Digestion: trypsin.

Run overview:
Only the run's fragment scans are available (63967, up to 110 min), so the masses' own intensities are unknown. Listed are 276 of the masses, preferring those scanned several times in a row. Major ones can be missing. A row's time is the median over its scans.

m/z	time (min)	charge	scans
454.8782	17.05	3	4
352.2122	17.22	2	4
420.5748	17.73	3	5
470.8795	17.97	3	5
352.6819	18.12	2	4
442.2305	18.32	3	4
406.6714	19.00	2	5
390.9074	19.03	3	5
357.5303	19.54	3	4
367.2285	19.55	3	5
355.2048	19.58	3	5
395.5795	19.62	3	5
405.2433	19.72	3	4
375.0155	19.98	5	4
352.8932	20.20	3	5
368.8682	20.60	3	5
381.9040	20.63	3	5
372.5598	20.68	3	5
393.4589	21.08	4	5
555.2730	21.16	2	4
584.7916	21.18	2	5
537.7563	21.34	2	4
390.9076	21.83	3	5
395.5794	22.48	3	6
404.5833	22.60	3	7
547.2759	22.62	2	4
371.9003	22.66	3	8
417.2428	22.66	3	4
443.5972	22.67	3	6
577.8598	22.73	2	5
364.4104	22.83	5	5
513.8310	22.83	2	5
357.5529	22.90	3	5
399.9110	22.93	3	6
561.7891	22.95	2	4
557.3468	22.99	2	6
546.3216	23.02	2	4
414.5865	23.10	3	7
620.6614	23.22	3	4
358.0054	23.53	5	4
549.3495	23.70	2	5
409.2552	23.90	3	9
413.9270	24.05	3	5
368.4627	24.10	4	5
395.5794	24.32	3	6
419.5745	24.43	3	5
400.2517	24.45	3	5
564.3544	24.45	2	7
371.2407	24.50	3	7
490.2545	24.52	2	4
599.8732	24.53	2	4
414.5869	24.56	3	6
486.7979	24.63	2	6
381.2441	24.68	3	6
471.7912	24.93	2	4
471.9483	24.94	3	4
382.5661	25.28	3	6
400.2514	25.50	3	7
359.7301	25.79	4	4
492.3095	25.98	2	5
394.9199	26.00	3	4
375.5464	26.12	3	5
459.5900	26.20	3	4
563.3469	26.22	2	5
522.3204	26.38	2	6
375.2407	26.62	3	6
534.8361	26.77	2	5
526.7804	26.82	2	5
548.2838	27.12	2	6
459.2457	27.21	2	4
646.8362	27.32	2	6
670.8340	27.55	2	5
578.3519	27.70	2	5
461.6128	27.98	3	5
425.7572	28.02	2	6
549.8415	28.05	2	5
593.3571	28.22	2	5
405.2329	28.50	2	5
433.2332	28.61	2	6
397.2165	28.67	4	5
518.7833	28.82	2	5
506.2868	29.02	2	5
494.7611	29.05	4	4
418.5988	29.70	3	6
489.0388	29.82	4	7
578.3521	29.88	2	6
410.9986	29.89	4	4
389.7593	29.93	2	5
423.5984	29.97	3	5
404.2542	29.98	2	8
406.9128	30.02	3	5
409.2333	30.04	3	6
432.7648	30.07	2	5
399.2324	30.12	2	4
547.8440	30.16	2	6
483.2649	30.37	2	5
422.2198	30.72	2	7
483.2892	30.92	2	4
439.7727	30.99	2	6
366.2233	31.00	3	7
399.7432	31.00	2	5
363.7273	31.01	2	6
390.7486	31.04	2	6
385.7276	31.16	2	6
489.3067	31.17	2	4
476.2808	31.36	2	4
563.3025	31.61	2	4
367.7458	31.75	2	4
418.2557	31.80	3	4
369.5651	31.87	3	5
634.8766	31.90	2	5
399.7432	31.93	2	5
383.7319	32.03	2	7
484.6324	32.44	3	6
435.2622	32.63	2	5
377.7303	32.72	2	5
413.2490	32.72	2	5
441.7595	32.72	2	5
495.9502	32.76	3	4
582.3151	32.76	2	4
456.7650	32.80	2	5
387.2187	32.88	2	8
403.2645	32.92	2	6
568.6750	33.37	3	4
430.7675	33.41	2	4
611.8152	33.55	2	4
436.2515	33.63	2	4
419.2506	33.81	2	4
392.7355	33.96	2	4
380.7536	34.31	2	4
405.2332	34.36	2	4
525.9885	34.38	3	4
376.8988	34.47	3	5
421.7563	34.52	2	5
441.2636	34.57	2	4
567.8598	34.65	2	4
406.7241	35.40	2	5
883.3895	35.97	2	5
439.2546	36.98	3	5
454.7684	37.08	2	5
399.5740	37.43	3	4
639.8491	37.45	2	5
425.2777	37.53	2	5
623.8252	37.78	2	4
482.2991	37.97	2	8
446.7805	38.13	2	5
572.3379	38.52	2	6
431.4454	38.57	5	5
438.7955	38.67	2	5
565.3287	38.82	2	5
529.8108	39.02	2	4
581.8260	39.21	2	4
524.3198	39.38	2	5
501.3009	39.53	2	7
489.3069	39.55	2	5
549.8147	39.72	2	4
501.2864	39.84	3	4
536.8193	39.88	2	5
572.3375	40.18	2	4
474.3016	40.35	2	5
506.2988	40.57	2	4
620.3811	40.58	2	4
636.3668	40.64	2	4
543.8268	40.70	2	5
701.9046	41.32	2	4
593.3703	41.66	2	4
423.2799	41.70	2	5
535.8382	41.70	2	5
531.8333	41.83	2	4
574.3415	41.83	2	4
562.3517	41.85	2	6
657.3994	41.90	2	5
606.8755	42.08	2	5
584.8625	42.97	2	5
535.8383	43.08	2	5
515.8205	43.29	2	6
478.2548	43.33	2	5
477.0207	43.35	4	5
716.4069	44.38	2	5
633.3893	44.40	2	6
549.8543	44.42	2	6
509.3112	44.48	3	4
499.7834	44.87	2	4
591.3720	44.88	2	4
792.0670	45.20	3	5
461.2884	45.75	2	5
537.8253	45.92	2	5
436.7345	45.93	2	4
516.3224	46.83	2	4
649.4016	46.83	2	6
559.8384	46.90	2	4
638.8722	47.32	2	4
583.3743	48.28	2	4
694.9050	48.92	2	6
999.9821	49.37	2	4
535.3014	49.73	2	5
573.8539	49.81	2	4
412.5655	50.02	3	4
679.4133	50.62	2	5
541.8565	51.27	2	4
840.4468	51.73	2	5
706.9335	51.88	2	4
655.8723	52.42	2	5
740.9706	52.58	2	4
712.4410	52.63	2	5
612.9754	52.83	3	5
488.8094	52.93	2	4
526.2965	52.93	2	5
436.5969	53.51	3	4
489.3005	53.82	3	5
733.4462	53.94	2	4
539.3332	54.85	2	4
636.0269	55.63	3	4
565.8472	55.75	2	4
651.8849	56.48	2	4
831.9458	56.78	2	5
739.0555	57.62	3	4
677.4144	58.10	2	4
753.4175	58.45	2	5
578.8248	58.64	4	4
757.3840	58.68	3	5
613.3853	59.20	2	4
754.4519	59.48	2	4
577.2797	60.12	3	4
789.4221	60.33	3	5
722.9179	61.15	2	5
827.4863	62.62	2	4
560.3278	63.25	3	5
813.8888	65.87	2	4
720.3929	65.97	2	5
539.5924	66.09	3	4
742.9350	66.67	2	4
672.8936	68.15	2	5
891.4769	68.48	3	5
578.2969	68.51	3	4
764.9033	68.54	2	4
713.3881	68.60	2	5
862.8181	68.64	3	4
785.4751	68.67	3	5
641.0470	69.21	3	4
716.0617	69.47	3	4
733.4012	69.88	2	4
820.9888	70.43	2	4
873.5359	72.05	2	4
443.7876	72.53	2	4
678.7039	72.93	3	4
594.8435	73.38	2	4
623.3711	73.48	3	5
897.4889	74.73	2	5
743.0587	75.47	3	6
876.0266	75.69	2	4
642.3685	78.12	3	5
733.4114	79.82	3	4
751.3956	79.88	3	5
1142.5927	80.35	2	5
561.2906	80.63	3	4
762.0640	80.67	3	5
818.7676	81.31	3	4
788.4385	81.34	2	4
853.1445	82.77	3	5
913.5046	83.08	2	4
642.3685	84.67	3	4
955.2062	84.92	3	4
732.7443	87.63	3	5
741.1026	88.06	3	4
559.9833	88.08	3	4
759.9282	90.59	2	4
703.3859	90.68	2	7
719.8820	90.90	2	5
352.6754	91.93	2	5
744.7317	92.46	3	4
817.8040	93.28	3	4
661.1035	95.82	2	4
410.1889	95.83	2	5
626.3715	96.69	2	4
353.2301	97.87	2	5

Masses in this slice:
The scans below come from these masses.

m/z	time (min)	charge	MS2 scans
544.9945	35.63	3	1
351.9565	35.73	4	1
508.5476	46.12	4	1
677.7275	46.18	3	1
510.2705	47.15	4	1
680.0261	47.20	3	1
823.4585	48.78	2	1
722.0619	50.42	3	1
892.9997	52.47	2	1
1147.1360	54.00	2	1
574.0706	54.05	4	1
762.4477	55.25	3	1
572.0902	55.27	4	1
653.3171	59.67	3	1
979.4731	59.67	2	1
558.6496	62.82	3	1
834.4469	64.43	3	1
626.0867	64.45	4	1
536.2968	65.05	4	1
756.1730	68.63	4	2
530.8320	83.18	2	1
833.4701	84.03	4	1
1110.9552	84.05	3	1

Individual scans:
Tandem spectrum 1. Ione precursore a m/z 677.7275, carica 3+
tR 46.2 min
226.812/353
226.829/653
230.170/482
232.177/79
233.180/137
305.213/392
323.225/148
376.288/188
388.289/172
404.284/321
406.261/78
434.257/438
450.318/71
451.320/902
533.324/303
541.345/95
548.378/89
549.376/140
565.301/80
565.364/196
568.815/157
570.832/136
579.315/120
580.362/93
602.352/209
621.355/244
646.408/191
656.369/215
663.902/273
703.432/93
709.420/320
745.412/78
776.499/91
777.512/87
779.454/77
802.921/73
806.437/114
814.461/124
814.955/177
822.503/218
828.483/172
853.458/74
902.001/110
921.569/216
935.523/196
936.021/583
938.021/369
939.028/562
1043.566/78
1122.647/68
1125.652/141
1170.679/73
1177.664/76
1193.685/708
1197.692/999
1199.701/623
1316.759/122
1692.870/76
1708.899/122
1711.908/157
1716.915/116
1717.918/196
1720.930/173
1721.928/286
ID: [TMTpro]-VHDK[TMTpro]DFTEK[TMTpro] - 0.99
Ions assigned:
305.213: tag ion
376.288: a1
404.284: b1
451.320: y1
541.345: b2
580.362: y2
602.352: b5²⁺
656.369: b3
814.461: y8²⁺
814.955: y8²⁺ isotope
828.483: y4
Probably co-isolated: [TMTpro]-EVIGSGGK[TMTpro], charge 2, m/z 677.91; its peaks: b2 533.324, y3 565.364, b3 646.408, b4 703.432, y5 709.420, y6 822.503, y7 921.569

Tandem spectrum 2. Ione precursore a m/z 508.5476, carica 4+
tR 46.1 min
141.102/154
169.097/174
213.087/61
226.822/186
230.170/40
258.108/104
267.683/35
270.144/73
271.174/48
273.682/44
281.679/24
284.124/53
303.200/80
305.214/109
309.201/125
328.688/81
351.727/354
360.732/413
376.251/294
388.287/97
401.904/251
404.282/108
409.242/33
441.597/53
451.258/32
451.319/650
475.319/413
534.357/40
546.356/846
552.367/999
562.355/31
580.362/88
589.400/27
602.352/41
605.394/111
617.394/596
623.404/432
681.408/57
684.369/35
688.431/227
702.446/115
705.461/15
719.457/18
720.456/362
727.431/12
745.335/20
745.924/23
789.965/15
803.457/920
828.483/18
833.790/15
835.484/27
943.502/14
Same neutral mass as scan 1, at another charge and at about the same time. Recurring here: that scan's b1, b5²⁺, y1, y2 and y4.
ID: [TMTpro]-VHDK[TMTpro]DFTEK[TMTpro] - 0.99
Ions assigned:
271.174: b2²⁺
281.679: y2-H2O²⁺
305.214: tag ion
328.688: b3²⁺
401.904: b5³⁺
404.282: b1
451.319: y1
562.355: y2-H2O
580.362: y2
602.352: b5²⁺
681.408: y3
745.924: y7²⁺
828.483: y4
943.502: y5
Probably co-isolated: [TMTpro]-AVAAADPATK[TMTpro], charge 3, m/z 508.31; its peaks: b2 475.319, b3 546.356, y2 552.367, b4 617.394, y3 623.404, b5 688.431, y4 720.456, b6 803.457, y5 835.484

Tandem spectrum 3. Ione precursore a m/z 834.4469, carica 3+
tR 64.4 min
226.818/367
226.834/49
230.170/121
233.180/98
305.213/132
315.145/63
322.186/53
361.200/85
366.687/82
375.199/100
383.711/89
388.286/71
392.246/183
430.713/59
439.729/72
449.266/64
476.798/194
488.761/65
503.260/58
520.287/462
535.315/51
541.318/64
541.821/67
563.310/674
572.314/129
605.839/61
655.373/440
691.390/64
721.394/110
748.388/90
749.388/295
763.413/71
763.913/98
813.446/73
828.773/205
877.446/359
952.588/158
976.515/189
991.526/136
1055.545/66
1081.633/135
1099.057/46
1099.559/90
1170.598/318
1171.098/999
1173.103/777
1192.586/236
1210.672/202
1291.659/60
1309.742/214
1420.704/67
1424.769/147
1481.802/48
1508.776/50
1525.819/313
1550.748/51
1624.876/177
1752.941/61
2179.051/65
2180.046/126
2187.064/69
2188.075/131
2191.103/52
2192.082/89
ID: [TMTpro]-SGNWQVTDVEEK[TMTpro]PTFR - 0.99
Ions assigned:
305.213: tag ion
315.145: WQ internal
322.186: y2
392.246: b1
449.266: b2
476.798: y5²⁺
503.260: y4-NH3
520.287: y4
535.315: a3
541.318: y6²⁺
541.821: y6²⁺ isotope
563.310: b3
605.839: y7²⁺
655.373: y8²⁺
691.390: EEK[TMTpro] internal
721.394: a4
749.388: b4
763.413: y10²⁺
763.913: y10²⁺ isotope
828.773: precursor-NH3³⁺
877.446: b5
952.588: y5
976.515: b6
991.526: b12²⁺
1055.545: y15²⁺
1081.633: y6
1192.586: b8
1210.672: y7
1291.659: b9
1309.742: y8
1420.704: b10
1424.769: y9
1508.776: y10-NH3
1525.819: y10
1624.876: y11
1752.941: y12

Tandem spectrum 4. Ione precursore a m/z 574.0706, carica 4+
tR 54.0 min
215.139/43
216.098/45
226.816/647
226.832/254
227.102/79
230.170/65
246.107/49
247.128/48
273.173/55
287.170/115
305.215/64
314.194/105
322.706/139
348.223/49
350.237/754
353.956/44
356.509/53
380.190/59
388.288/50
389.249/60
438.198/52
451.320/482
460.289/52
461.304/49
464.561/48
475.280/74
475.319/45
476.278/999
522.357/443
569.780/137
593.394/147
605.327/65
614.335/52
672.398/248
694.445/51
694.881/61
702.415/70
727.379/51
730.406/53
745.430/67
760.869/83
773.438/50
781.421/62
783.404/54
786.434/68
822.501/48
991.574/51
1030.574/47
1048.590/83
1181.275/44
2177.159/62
ID: [TMTpro]-GNPVNTSGTLPEAGTAAK[TMTpro] - 0.99
Ions assigned:
215.139: TL internal
216.098: NT internal
227.102: PE internal
246.107: TSG internal
305.215: tag ion
451.320: y1
476.278: b2
522.357: y2
593.394: y3
672.398: b4
694.445: y4
694.881: y12-H2O²⁺
786.434: b5
822.501: y6
1030.574: y8-H2O
1048.590: y8

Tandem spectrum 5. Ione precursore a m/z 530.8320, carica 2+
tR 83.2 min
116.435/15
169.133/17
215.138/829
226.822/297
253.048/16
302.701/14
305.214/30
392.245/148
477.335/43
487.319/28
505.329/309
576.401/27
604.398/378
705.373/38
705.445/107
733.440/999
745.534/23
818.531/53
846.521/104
ID: [TMTpro]-SIVEIPV - 0.75 or anything else - 0.25
Ions assigned:
215.138: y2
305.214: tag ion
392.245: b1
477.335: a2
487.319: b2-H2O
505.329: b2
576.401: a3
604.398: b3
705.445: a4
733.440: b4
818.531: a5
846.521: b5

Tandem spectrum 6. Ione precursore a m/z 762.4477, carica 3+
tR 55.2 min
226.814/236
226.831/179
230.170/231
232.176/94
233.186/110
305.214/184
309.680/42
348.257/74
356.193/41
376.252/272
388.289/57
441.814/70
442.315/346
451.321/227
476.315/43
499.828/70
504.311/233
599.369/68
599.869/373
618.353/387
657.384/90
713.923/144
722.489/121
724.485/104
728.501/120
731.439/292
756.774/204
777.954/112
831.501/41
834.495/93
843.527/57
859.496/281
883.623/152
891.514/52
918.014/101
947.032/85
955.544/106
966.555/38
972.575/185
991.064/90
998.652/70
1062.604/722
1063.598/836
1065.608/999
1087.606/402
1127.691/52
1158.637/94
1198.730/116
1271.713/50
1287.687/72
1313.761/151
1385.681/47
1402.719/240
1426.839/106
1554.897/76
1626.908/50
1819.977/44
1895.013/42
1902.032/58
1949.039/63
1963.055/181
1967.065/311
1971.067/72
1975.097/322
ID: [TMTpro]-AQNLQLDAEDK[TMTpro]K[TMTpro] - 0.99
Ions assigned:
305.214: tag ion
348.257: a1
356.193: QNL internal
376.252: b1
442.315: y2²⁺
451.321: y1
476.315: a2
499.828: y3²⁺
504.311: b2
599.869: y5²⁺
618.353: b3
657.384: y6²⁺
713.923: y7²⁺
731.439: b4
756.774: precursor-NH3³⁺
777.954: y8²⁺
831.501: a5
834.495: y9²⁺
859.496: b5
883.623: y2
891.514: y10²⁺
918.014: b11²⁺
947.032: y11-NH3²⁺
955.544: y11²⁺
972.575: b6
998.652: y3
1087.606: b7
1127.691: y4
1158.637: b8
1198.730: y5
1287.687: b9
1313.761: y6
1385.681: b10-NH3
1402.719: b10
1426.839: y7
1554.897: y8

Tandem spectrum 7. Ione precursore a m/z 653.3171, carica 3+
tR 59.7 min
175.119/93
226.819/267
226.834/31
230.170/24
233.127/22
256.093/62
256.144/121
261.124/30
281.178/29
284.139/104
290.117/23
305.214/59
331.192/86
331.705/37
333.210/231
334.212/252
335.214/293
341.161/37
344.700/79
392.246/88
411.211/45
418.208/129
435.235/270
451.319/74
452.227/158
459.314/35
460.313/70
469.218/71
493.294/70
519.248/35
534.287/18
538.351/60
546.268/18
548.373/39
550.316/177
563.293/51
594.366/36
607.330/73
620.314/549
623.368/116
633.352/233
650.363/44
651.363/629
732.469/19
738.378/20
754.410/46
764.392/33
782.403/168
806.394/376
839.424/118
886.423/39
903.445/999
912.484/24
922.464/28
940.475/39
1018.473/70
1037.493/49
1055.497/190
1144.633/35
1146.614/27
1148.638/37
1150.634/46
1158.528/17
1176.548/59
ID: [TMTpro]-STGTMGTDPWGQPYR - 0.99
Ions assigned:
175.119: y1
233.127: PY-CO internal
256.144: PW-CO internal
261.124: PY internal
284.139: PW internal
290.117: GTM internal
305.214: tag ion
341.161: PWG internal
392.246: b1
418.208: y3-NH3
435.235: y3
452.227: y7²⁺
469.218: PWGQ internal
493.294: b2
546.268: y4-NH3
550.316: b3
563.293: y4
620.314: y5
623.368: a4
633.352: b4-H2O
651.363: b4
754.410: a5
764.392: b5-H2O
782.403: b5
806.394: y6
839.424: b6
886.423: y7-NH3
903.445: y7
922.464: b7-H2O
940.475: b7
1018.473: y8
1037.493: b8-H2O
1055.497: b8
1158.528: y10-H2O
1176.548: y10

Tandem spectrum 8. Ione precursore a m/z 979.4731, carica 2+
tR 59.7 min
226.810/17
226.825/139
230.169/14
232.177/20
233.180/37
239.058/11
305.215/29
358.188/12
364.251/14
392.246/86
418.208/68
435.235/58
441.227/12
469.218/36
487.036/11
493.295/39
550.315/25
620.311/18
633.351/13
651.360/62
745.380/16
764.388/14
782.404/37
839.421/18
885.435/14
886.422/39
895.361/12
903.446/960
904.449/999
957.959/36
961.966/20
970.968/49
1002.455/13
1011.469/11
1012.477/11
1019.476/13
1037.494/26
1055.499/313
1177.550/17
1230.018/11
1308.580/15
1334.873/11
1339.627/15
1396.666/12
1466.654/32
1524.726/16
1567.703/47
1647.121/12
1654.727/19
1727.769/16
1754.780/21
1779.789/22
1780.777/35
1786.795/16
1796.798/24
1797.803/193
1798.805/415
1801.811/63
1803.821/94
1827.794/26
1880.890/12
Same neutral mass as scan 7, at another charge and at about the same time. Recurring here: scan 7's b3, b4, b5, b6, b8, y3, y5 and y7.
ID: [TMTpro]-STGTMGTDPWGQPYR - 0.99
Ions assigned:
305.215: tag ion
364.251: a1
392.246: b1
418.208: y3-NH3
435.235: y3
469.218: PWGQ internal
493.295: b2
550.315: b3
620.311: y5
633.351: b4-H2O
651.360: b4
764.388: b5-H2O
782.404: b5
839.421: b6
886.422: y7-NH3
903.446: y7
904.449: y7 isotope
970.968: precursor-NH3²⁺
1037.494: b8-H2O
1055.499: b8

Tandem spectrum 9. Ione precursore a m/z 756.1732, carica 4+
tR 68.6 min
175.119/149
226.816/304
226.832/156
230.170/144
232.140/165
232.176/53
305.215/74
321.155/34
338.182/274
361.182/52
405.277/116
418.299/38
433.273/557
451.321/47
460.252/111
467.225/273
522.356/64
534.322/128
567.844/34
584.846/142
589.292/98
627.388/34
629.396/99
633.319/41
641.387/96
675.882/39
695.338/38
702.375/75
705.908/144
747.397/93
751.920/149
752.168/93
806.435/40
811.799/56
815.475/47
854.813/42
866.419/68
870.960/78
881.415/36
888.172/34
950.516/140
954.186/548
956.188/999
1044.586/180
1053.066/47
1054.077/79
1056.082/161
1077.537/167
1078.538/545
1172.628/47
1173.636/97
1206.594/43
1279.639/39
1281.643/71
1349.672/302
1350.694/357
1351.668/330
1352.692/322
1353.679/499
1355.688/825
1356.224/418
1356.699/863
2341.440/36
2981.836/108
ID: [TMTpro]-K[TMTpro]NSETLENFSEK[TMTpro]LEVEGR - 0.99
Ions assigned:
175.119: y1
232.140: y2
305.215: tag ion
361.182: y3
460.252: y4
534.322: b4²⁺
567.844: y7²⁺
584.846: b5²⁺
589.292: y5
641.387: b6²⁺
675.882: y9²⁺
702.375: y6
705.908: b7²⁺
751.920: precursor-NH3⁴⁺
752.168: precursor-NH3⁴⁺ isotope
806.435: y11²⁺
811.799: b13³⁺
854.813: b14³⁺
870.960: y12²⁺

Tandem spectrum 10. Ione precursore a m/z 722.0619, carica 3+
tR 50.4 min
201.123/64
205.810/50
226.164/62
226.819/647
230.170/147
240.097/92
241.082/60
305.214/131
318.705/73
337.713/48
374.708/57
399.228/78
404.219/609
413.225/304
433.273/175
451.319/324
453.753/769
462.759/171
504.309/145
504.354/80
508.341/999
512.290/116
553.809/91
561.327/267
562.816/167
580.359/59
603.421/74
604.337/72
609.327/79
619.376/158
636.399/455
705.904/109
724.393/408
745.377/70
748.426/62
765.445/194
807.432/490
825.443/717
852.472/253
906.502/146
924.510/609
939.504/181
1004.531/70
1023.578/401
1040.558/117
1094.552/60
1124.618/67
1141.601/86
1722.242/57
ID: [TMTpro]-QAGYTVVTTSSEQGK[TMTpro] - 0.99
Ions assigned:
201.123: TV internal
226.164: y1²⁺
305.214: tag ion
318.705: y3²⁺
374.708: y4-NH3²⁺
433.273: b1
451.319: y1
504.309: b2
508.341: y2
561.327: b3
619.376: y3-NH3
636.399: y3
724.393: b4
765.445: y4
807.432: b5-H2O
825.443: b5
852.472: y5
906.502: b6-H2O
924.510: b6
939.504: y6
1023.578: b7
1040.558: y7
1124.618: b8
1141.601: y8

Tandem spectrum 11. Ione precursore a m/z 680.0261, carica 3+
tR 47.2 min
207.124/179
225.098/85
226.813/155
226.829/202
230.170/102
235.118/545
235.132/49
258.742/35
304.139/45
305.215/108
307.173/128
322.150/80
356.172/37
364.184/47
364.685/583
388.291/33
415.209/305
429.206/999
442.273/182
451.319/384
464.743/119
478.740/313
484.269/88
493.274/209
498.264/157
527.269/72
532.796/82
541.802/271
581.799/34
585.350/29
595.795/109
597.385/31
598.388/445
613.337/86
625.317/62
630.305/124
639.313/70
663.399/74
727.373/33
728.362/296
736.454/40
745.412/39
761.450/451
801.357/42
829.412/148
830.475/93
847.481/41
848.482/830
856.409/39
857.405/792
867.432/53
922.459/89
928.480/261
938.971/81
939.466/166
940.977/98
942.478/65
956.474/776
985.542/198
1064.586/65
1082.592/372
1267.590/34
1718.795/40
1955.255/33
ID: [TMTpro]-HGNDEVPHSYFK[TMTpro] - 0.99
Ions assigned:
207.124: PH-CO internal
225.098: HS internal
235.118: PH internal
304.139: PHS-H2O internal
305.215: tag ion
307.173: b3²⁺
322.150: PHS internal
356.172: b4-NH3²⁺
364.685: b4²⁺
429.206: b5²⁺
442.273: b1
451.319: y1
478.740: b6²⁺
484.269: y5-H2O²⁺
493.274: y5²⁺
527.269: b7²⁺
532.796: y6-H2O²⁺
541.802: y6²⁺
595.795: b8²⁺
598.388: y2
613.337: b3
630.305: b9-H2O²⁺
639.313: b9²⁺
728.362: b4
761.450: y3
829.412: a5
830.475: y4-H2O
848.482: y4
857.405: b5
928.480: a6
956.474: b6
985.542: y5
1064.586: y6-H2O
1082.592: y6

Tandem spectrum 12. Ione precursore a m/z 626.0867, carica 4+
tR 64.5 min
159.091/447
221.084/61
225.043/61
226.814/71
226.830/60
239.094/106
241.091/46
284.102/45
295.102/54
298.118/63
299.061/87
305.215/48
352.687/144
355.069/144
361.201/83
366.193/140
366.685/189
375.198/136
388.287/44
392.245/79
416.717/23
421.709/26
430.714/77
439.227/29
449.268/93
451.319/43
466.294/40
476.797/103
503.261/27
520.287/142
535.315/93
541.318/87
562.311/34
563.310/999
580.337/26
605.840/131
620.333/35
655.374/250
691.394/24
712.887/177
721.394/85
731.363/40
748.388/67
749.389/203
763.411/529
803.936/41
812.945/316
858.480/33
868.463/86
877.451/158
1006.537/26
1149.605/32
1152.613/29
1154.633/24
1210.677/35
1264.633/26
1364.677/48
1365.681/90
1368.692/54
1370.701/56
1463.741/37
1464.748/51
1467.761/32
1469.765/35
The same neutral mass as scan 3, at another charge and at about the same time. The peaks in common include scan 3's b5, y4, y5²⁺, y6²⁺, y7, y7²⁺, y8²⁺ and y10²⁺.
ID: [TMTpro]-SGNWQVTDVEEK[TMTpro]PTFR - 0.99
Ions assigned:
159.091: W immonium
305.215: tag ion
392.245: b1
449.268: b2
476.797: y5²⁺
503.261: y4-NH3
520.287: y4
535.315: a3
541.318: y6²⁺
563.310: b3
605.840: y7²⁺
655.374: y8²⁺
691.394: EEK[TMTpro] internal
712.887: y9²⁺
721.394: a4
749.389: b4
763.411: y10²⁺
803.936: y11-H2O²⁺
812.945: y11²⁺
868.463: y12-NH3²⁺
877.451: b5
1210.677: y7

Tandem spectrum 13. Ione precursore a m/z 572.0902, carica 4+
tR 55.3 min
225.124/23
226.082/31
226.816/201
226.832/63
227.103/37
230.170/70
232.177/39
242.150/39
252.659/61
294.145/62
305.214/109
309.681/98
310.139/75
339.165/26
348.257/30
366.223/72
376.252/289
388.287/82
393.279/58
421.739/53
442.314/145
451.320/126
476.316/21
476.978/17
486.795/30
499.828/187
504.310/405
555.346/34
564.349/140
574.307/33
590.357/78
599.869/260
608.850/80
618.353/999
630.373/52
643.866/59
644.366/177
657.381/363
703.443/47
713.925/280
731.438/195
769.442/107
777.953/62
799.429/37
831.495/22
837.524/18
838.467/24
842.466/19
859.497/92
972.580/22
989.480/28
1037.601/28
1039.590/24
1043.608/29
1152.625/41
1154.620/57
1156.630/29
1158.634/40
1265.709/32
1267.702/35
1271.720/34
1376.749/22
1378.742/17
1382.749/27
Same neutral mass as scan 6, in a different charge state and at about the same time. Recurring here: that scan's b8, y1, y2²⁺, y3²⁺, y5²⁺, y6²⁺, y7²⁺ and y8²⁺.
ID: [TMTpro]-AQNLQLDAEDK[TMTpro]K[TMTpro] - 0.90
Ions assigned:
242.150: LQ internal
305.214: tag ion
348.257: a1
376.252: b1
442.314: y2²⁺
451.320: y1
476.316: a2
499.828: y3²⁺
504.310: b2
555.346: y4-H2O²⁺
564.349: y4²⁺
590.357: a3
599.869: y5²⁺
618.353: b3
657.381: y6²⁺
703.443: a4
713.925: y7²⁺
731.438: b4
769.442: y8-NH3²⁺
777.953: y8²⁺
842.466: b5-NH3
859.497: b5
972.580: b6
1158.634: b8

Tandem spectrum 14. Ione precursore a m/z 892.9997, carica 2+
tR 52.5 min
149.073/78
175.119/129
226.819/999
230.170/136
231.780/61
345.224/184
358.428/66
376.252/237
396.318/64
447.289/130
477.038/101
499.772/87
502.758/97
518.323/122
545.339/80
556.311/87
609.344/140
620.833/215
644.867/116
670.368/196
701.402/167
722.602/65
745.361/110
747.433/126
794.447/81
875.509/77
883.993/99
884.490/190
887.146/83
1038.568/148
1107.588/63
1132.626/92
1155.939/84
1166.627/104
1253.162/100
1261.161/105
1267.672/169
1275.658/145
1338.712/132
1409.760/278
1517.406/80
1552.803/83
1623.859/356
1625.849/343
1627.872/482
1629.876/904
ID: [TMTpro]-AAATQHNLEVLASR - 0.99
Ions assigned:
175.119: y1
376.252: b1
447.289: b2
499.772: b7²⁺
518.323: b3
545.339: y5
556.311: b8²⁺
620.833: b9²⁺
670.368: b10²⁺
747.433: b5
883.993: precursor-H2O²⁺
884.490: b6
1038.568: y9
1166.627: y10
1267.672: y11
1338.712: y12
1409.760: y13

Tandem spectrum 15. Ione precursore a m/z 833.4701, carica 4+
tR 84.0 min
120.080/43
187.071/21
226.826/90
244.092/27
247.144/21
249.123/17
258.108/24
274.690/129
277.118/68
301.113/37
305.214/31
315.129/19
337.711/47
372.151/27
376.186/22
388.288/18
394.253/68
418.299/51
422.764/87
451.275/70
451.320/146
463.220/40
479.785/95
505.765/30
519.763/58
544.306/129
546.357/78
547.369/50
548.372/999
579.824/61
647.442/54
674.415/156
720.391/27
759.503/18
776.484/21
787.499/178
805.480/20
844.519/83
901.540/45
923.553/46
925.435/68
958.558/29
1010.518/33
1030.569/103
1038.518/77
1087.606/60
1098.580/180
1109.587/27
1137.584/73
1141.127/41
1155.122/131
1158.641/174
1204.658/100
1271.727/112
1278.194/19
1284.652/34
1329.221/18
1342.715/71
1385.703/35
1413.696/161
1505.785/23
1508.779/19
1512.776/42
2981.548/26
ID: [TMTpro]-LQQLGGGEAIPLEGREENIVFEVPK[TMTpro] - 0.99
Ions assigned:
120.080: F immonium
187.071: GE internal
244.092: EN internal
247.144: VF internal
249.123: FE-CO internal
258.108: GEA internal
274.690: y2²⁺
277.118: FE internal
301.113: GGGE internal
305.214: tag ion
315.129: GGEA internal
376.186: VFE internal
418.299: b1
451.320: y1
546.357: b2
548.372: y2
647.442: y3
674.415: b3
759.503: a4
776.484: y4
787.499: b4
844.519: b5
901.540: b6
923.553: y5
958.558: b7
1030.569: y15²⁺
1087.606: b8
1098.580: b18²⁺
1155.122: b19²⁺
1158.641: b9
1204.658: b20²⁺
1271.727: b10
1278.194: b21²⁺
1329.221: y22²⁺
1342.715: b22²⁺

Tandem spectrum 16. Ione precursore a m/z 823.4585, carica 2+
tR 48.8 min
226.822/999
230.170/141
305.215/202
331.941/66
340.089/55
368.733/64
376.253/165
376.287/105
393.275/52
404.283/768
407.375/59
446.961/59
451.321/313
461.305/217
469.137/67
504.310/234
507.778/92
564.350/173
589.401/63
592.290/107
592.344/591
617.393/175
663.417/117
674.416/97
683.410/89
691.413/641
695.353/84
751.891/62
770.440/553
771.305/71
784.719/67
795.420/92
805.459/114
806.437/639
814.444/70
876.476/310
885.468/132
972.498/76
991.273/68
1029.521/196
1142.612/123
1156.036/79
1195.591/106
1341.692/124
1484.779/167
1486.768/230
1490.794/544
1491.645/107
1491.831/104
ID: [TMTpro]-AQLGSN[Deamidated]STMK[TMTpro] - 0.99
Ions assigned:
305.215: tag ion
376.253: b1
451.321: y1
504.310: b2
564.350: y2-H2O
589.401: a3
617.393: b3
674.416: b4
683.410: y3
770.440: y4
814.444: precursor-H2O²⁺
876.476: b6
885.468: y5
972.498: y6
1029.521: y7
1142.612: y8
1195.591: b9

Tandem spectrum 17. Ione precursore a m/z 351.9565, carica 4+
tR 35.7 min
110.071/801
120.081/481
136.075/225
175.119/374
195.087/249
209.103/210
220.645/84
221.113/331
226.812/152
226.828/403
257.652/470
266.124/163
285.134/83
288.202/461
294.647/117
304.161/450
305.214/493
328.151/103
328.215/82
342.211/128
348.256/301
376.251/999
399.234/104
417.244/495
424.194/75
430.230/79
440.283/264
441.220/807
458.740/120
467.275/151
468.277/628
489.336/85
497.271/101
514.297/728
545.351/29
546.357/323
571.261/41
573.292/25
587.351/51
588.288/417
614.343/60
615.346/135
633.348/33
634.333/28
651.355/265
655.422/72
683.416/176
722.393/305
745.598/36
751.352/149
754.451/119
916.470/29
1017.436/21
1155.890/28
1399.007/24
ID: [TMTpro]-ALGHAHPELR - 0.99
Ions assigned:
110.071: H immonium
175.119: y1
195.087: GH internal
209.103: HA internal
257.652: y4²⁺
266.124: GHA internal
288.202: y2
305.214: tag ion
342.211: b4²⁺
348.256: a1
376.251: b1
399.234: y3-H2O
417.244: y3
430.230: y7²⁺
458.740: y8²⁺
489.336: b2
497.271: y4-NH3
514.297: y4
546.357: b3
633.348: y5-H2O
634.333: y5-NH3
651.355: y5
655.422: a4
683.416: b4
722.393: y6
754.451: b5
916.470: y8

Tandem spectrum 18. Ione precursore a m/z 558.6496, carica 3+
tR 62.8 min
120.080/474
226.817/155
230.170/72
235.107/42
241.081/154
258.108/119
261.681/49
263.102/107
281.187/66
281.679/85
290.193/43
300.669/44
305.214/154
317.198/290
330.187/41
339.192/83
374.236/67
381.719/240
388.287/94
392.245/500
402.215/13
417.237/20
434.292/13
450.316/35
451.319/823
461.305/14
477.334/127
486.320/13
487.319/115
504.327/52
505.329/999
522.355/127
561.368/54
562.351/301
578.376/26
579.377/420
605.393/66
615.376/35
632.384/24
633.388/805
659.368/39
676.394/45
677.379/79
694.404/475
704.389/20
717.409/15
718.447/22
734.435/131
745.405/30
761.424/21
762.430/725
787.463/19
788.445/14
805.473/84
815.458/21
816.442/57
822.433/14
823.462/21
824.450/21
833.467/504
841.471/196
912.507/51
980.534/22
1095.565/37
ID: [TMTpro]-SIQEAFDQK[TMTpro] - 0.99
Ions assigned:
120.080: F immonium
235.107: FD-CO internal
258.108: QE internal
263.102: FD internal
281.679: y2-NH3²⁺
290.193: y2²⁺
305.214: tag ion
339.192: y3-NH3²⁺
392.245: b1
434.292: y1-NH3
451.319: y1
477.334: a2
487.319: b2-H2O
505.329: b2
561.368: y2-H2O
562.351: y2-NH3
579.377: y2
605.393: a3
615.376: b3-H2O
633.388: b3
676.394: y3-H2O
677.379: y3-NH3
694.404: y3
734.435: a4
745.405: b4-NH3
762.430: b4
805.473: a5
815.458: b5-H2O
816.442: b5-NH3
823.462: y4-H2O
824.450: y4-NH3
833.467: b5
841.471: y4
912.507: y5
980.534: b6
1095.565: b7

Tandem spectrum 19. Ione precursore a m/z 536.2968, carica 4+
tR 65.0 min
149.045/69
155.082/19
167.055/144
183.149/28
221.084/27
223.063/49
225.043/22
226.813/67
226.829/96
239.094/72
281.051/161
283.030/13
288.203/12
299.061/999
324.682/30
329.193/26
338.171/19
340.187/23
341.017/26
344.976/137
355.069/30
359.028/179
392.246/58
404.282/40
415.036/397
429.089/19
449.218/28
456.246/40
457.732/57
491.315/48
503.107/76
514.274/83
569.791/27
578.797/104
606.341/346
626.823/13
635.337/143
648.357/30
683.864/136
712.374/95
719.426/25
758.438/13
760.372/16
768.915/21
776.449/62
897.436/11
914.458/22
ID: [TMTpro]-SVDLGPLELHEYRPGR - 0.99
Ions assigned:
324.682: y5²⁺
329.193: y3
340.187: PLE internal
392.246: b1
449.218: y7-NH3²⁺
456.246: y11³⁺
457.732: y7²⁺
491.315: b2
514.274: y8²⁺
569.791: y9-H2O²⁺
578.797: y9²⁺
606.341: b3
626.823: y10-NH3²⁺
635.337: y10²⁺
648.357: y5
683.864: y11²⁺
712.374: y12²⁺
719.426: b4
758.438: b5-H2O
760.372: y6-NH3
768.915: y13²⁺
776.449: b5
897.436: y7-NH3
914.458: y7

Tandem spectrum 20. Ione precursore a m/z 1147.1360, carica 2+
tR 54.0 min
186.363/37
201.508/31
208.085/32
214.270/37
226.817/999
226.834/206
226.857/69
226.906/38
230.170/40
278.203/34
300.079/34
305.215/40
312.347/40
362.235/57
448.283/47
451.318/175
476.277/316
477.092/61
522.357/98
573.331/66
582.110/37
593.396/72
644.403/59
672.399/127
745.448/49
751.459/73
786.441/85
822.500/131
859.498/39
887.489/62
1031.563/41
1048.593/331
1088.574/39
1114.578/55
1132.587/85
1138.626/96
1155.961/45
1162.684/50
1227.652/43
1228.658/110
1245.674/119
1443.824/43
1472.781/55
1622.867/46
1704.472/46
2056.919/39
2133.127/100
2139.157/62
The same neutral mass as scan 4, at another charge and at about the same time. The peaks in common include that scan's b2, b4, b5, y1, y2, y3, y6 and y8.
ID: [TMTpro]-GNPVNTSGTLPEAGTAAK[TMTpro] - 0.99
Ions assigned:
305.215: tag ion
362.235: b1
448.283: a2
451.318: y1
476.277: b2
522.357: y2
573.331: b3
593.396: y3
644.403: a4
672.399: b4
751.459: y5
786.441: b5
822.500: y6
859.498: a6
887.489: b6
1048.593: y8
1114.578: b9-H2O
1132.587: b9
1138.626: precursor-NH3²⁺
1227.652: b10-H2O
1228.658: b10-NH3
1245.674: b10

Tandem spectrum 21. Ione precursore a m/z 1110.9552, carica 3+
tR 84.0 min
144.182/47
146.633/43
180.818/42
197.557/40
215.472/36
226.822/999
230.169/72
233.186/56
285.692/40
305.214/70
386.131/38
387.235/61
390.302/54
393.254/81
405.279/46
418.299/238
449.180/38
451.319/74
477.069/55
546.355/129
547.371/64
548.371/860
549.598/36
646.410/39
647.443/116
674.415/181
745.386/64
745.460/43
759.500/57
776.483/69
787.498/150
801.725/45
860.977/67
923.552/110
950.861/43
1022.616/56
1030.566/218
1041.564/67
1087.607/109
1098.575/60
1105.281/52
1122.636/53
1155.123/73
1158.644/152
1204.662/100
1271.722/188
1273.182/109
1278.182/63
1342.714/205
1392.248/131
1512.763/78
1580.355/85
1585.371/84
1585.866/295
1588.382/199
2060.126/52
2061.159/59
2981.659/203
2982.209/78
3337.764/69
Same neutral mass as scan 15, at another charge and at about the same time. The peaks in common include scan 15's b21²⁺, b22²⁺, y1, y2, y3, y4, y5 and y15²⁺.
ID: [TMTpro]-LQQLGGGEAIPLEGREENIVFEVPK[TMTpro] - 0.99
Ions assigned:
305.214: tag ion
390.302: a1
418.299: b1
451.319: y1
546.355: b2
548.371: y2
646.410: a3
647.443: y3
674.415: b3
759.500: a4
776.483: y4
787.498: b4
860.977: y12²⁺
923.552: y5
1022.616: y6
1030.566: y15²⁺
1041.564: b17²⁺
1087.607: b8
1098.575: b18²⁺
1105.281: precursor-NH3³⁺
1122.636: y17²⁺
1155.123: b19²⁺
1158.644: b9
1204.662: b20²⁺
1271.722: b10
1278.182: b21²⁺
1342.714: b22²⁺
1392.248: b23²⁺
2060.126: y15

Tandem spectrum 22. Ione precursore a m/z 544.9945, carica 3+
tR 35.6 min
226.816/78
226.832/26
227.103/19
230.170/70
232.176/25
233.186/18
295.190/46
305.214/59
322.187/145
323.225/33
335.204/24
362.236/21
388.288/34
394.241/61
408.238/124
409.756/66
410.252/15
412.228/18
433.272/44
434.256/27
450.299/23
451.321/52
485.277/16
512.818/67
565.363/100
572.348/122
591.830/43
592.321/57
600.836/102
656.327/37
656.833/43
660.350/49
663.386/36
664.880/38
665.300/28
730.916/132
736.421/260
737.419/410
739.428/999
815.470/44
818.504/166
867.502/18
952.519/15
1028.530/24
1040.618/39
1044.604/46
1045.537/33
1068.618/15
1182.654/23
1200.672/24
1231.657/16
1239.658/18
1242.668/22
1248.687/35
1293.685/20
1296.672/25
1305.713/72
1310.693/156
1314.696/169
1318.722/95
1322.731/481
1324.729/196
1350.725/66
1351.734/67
ID: [TMTpro]-GARPEPGVNK[TMTpro] - 0.99
Ions assigned:
295.190: b3²⁺
305.214: tag ion
335.204: b4-NH3²⁺
362.236: b1
408.238: b5²⁺
409.756: y5²⁺
433.272: b2
451.321: y1
485.277: b7²⁺
565.363: y2
572.348: b3-NH3
591.830: b9²⁺
815.470: b5
818.504: y5
952.519: b7-NH3
1040.618: a8
1044.604: y7
1068.618: b8
1182.654: b9

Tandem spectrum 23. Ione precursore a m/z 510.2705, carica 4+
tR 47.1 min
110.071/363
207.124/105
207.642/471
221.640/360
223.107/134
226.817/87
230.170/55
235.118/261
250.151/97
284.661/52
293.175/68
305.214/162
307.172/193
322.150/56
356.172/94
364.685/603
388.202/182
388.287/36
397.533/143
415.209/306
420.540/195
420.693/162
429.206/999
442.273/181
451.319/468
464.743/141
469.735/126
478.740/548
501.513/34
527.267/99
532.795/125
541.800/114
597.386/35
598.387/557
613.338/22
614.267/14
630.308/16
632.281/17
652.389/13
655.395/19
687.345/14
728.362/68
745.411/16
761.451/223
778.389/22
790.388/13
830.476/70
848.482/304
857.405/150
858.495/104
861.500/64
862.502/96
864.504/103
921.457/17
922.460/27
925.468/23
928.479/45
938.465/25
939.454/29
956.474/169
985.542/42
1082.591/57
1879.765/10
Same neutral mass as scan 11, at another charge and at about the same time. The peaks in common include that scan's b7²⁺, y1, y2, y3, y4, y5, y6 and y6²⁺.
ID: [TMTpro]-HGNDEVPHSYFK[TMTpro] - 0.99
Ions assigned:
110.071: H immonium
207.124: PH-CO internal
221.640: b1²⁺
235.118: PH internal
250.151: b2²⁺
305.214: tag ion
307.172: b3²⁺
322.150: PHS internal
356.172: b4-NH3²⁺
364.685: b4²⁺
397.533: b8³⁺
420.693: b5-NH3²⁺
429.206: b5²⁺
442.273: b1
451.319: y1
469.735: b6-H2O²⁺
478.740: b6²⁺
527.267: b7²⁺
532.795: y6-H2O²⁺
541.800: y6²⁺
598.387: y2
613.338: b3
630.308: b9-H2O²⁺
632.281: PHSYF internal
728.362: b4
761.451: y3
790.388: y11-NH3²⁺
830.476: y4-H2O
848.482: y4
857.405: b5
928.479: a6
938.465: b6-H2O
939.454: b6-NH3
956.474: b6
985.542: y5
1082.591: y6

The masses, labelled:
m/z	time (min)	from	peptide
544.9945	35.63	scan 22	[TMTpro]-GARPEPGVNK[TMTpro]
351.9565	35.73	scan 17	[TMTpro]-ALGHAHPELR
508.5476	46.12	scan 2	[TMTpro]-VHDK[TMTpro]DFTEK[TMTpro]
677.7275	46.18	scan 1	[TMTpro]-VHDK[TMTpro]DFTEK[TMTpro]
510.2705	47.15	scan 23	[TMTpro]-HGNDEVPHSYFK[TMTpro]
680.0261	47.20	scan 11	[TMTpro]-HGNDEVPHSYFK[TMTpro]
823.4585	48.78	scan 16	[TMTpro]-AQLGSN[Deamidated]STMK[TMTpro]
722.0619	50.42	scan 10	[TMTpro]-QAGYTVVTTSSEQGK[TMTpro]
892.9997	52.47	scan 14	[TMTpro]-AAATQHNLEVLASR
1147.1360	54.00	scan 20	[TMTpro]-GNPVNTSGTLPEAGTAAK[TMTpro]
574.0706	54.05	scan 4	[TMTpro]-GNPVNTSGTLPEAGTAAK[TMTpro]
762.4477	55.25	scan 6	[TMTpro]-AQNLQLDAEDK[TMTpro]K[TMTpro]
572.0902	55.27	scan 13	[TMTpro]-AQNLQLDAEDK[TMTpro]K[TMTpro]
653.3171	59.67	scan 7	[TMTpro]-STGTMGTDPWGQPYR
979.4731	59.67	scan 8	[TMTpro]-STGTMGTDPWGQPYR
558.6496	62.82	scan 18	[TMTpro]-SIQEAFDQK[TMTpro]
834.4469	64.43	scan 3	[TMTpro]-SGNWQVTDVEEK[TMTpro]PTFR
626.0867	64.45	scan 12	[TMTpro]-SGNWQVTDVEEK[TMTpro]PTFR
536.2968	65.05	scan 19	[TMTpro]-SVDLGPLELHEYRPGR
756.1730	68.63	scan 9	[TMTpro]-K[TMTpro]NSETLENFSEK[TMTpro]LEVEGR
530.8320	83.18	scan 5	[TMTpro]-SIVEIPV (uncertain)
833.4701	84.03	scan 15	[TMTpro]-LQQLGGGEAIPLEGREENIVFEVPK[TMTpro]
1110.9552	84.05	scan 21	[TMTpro]-LQQLGGGEAIPLEGREENIVFEVPK[TMTpro]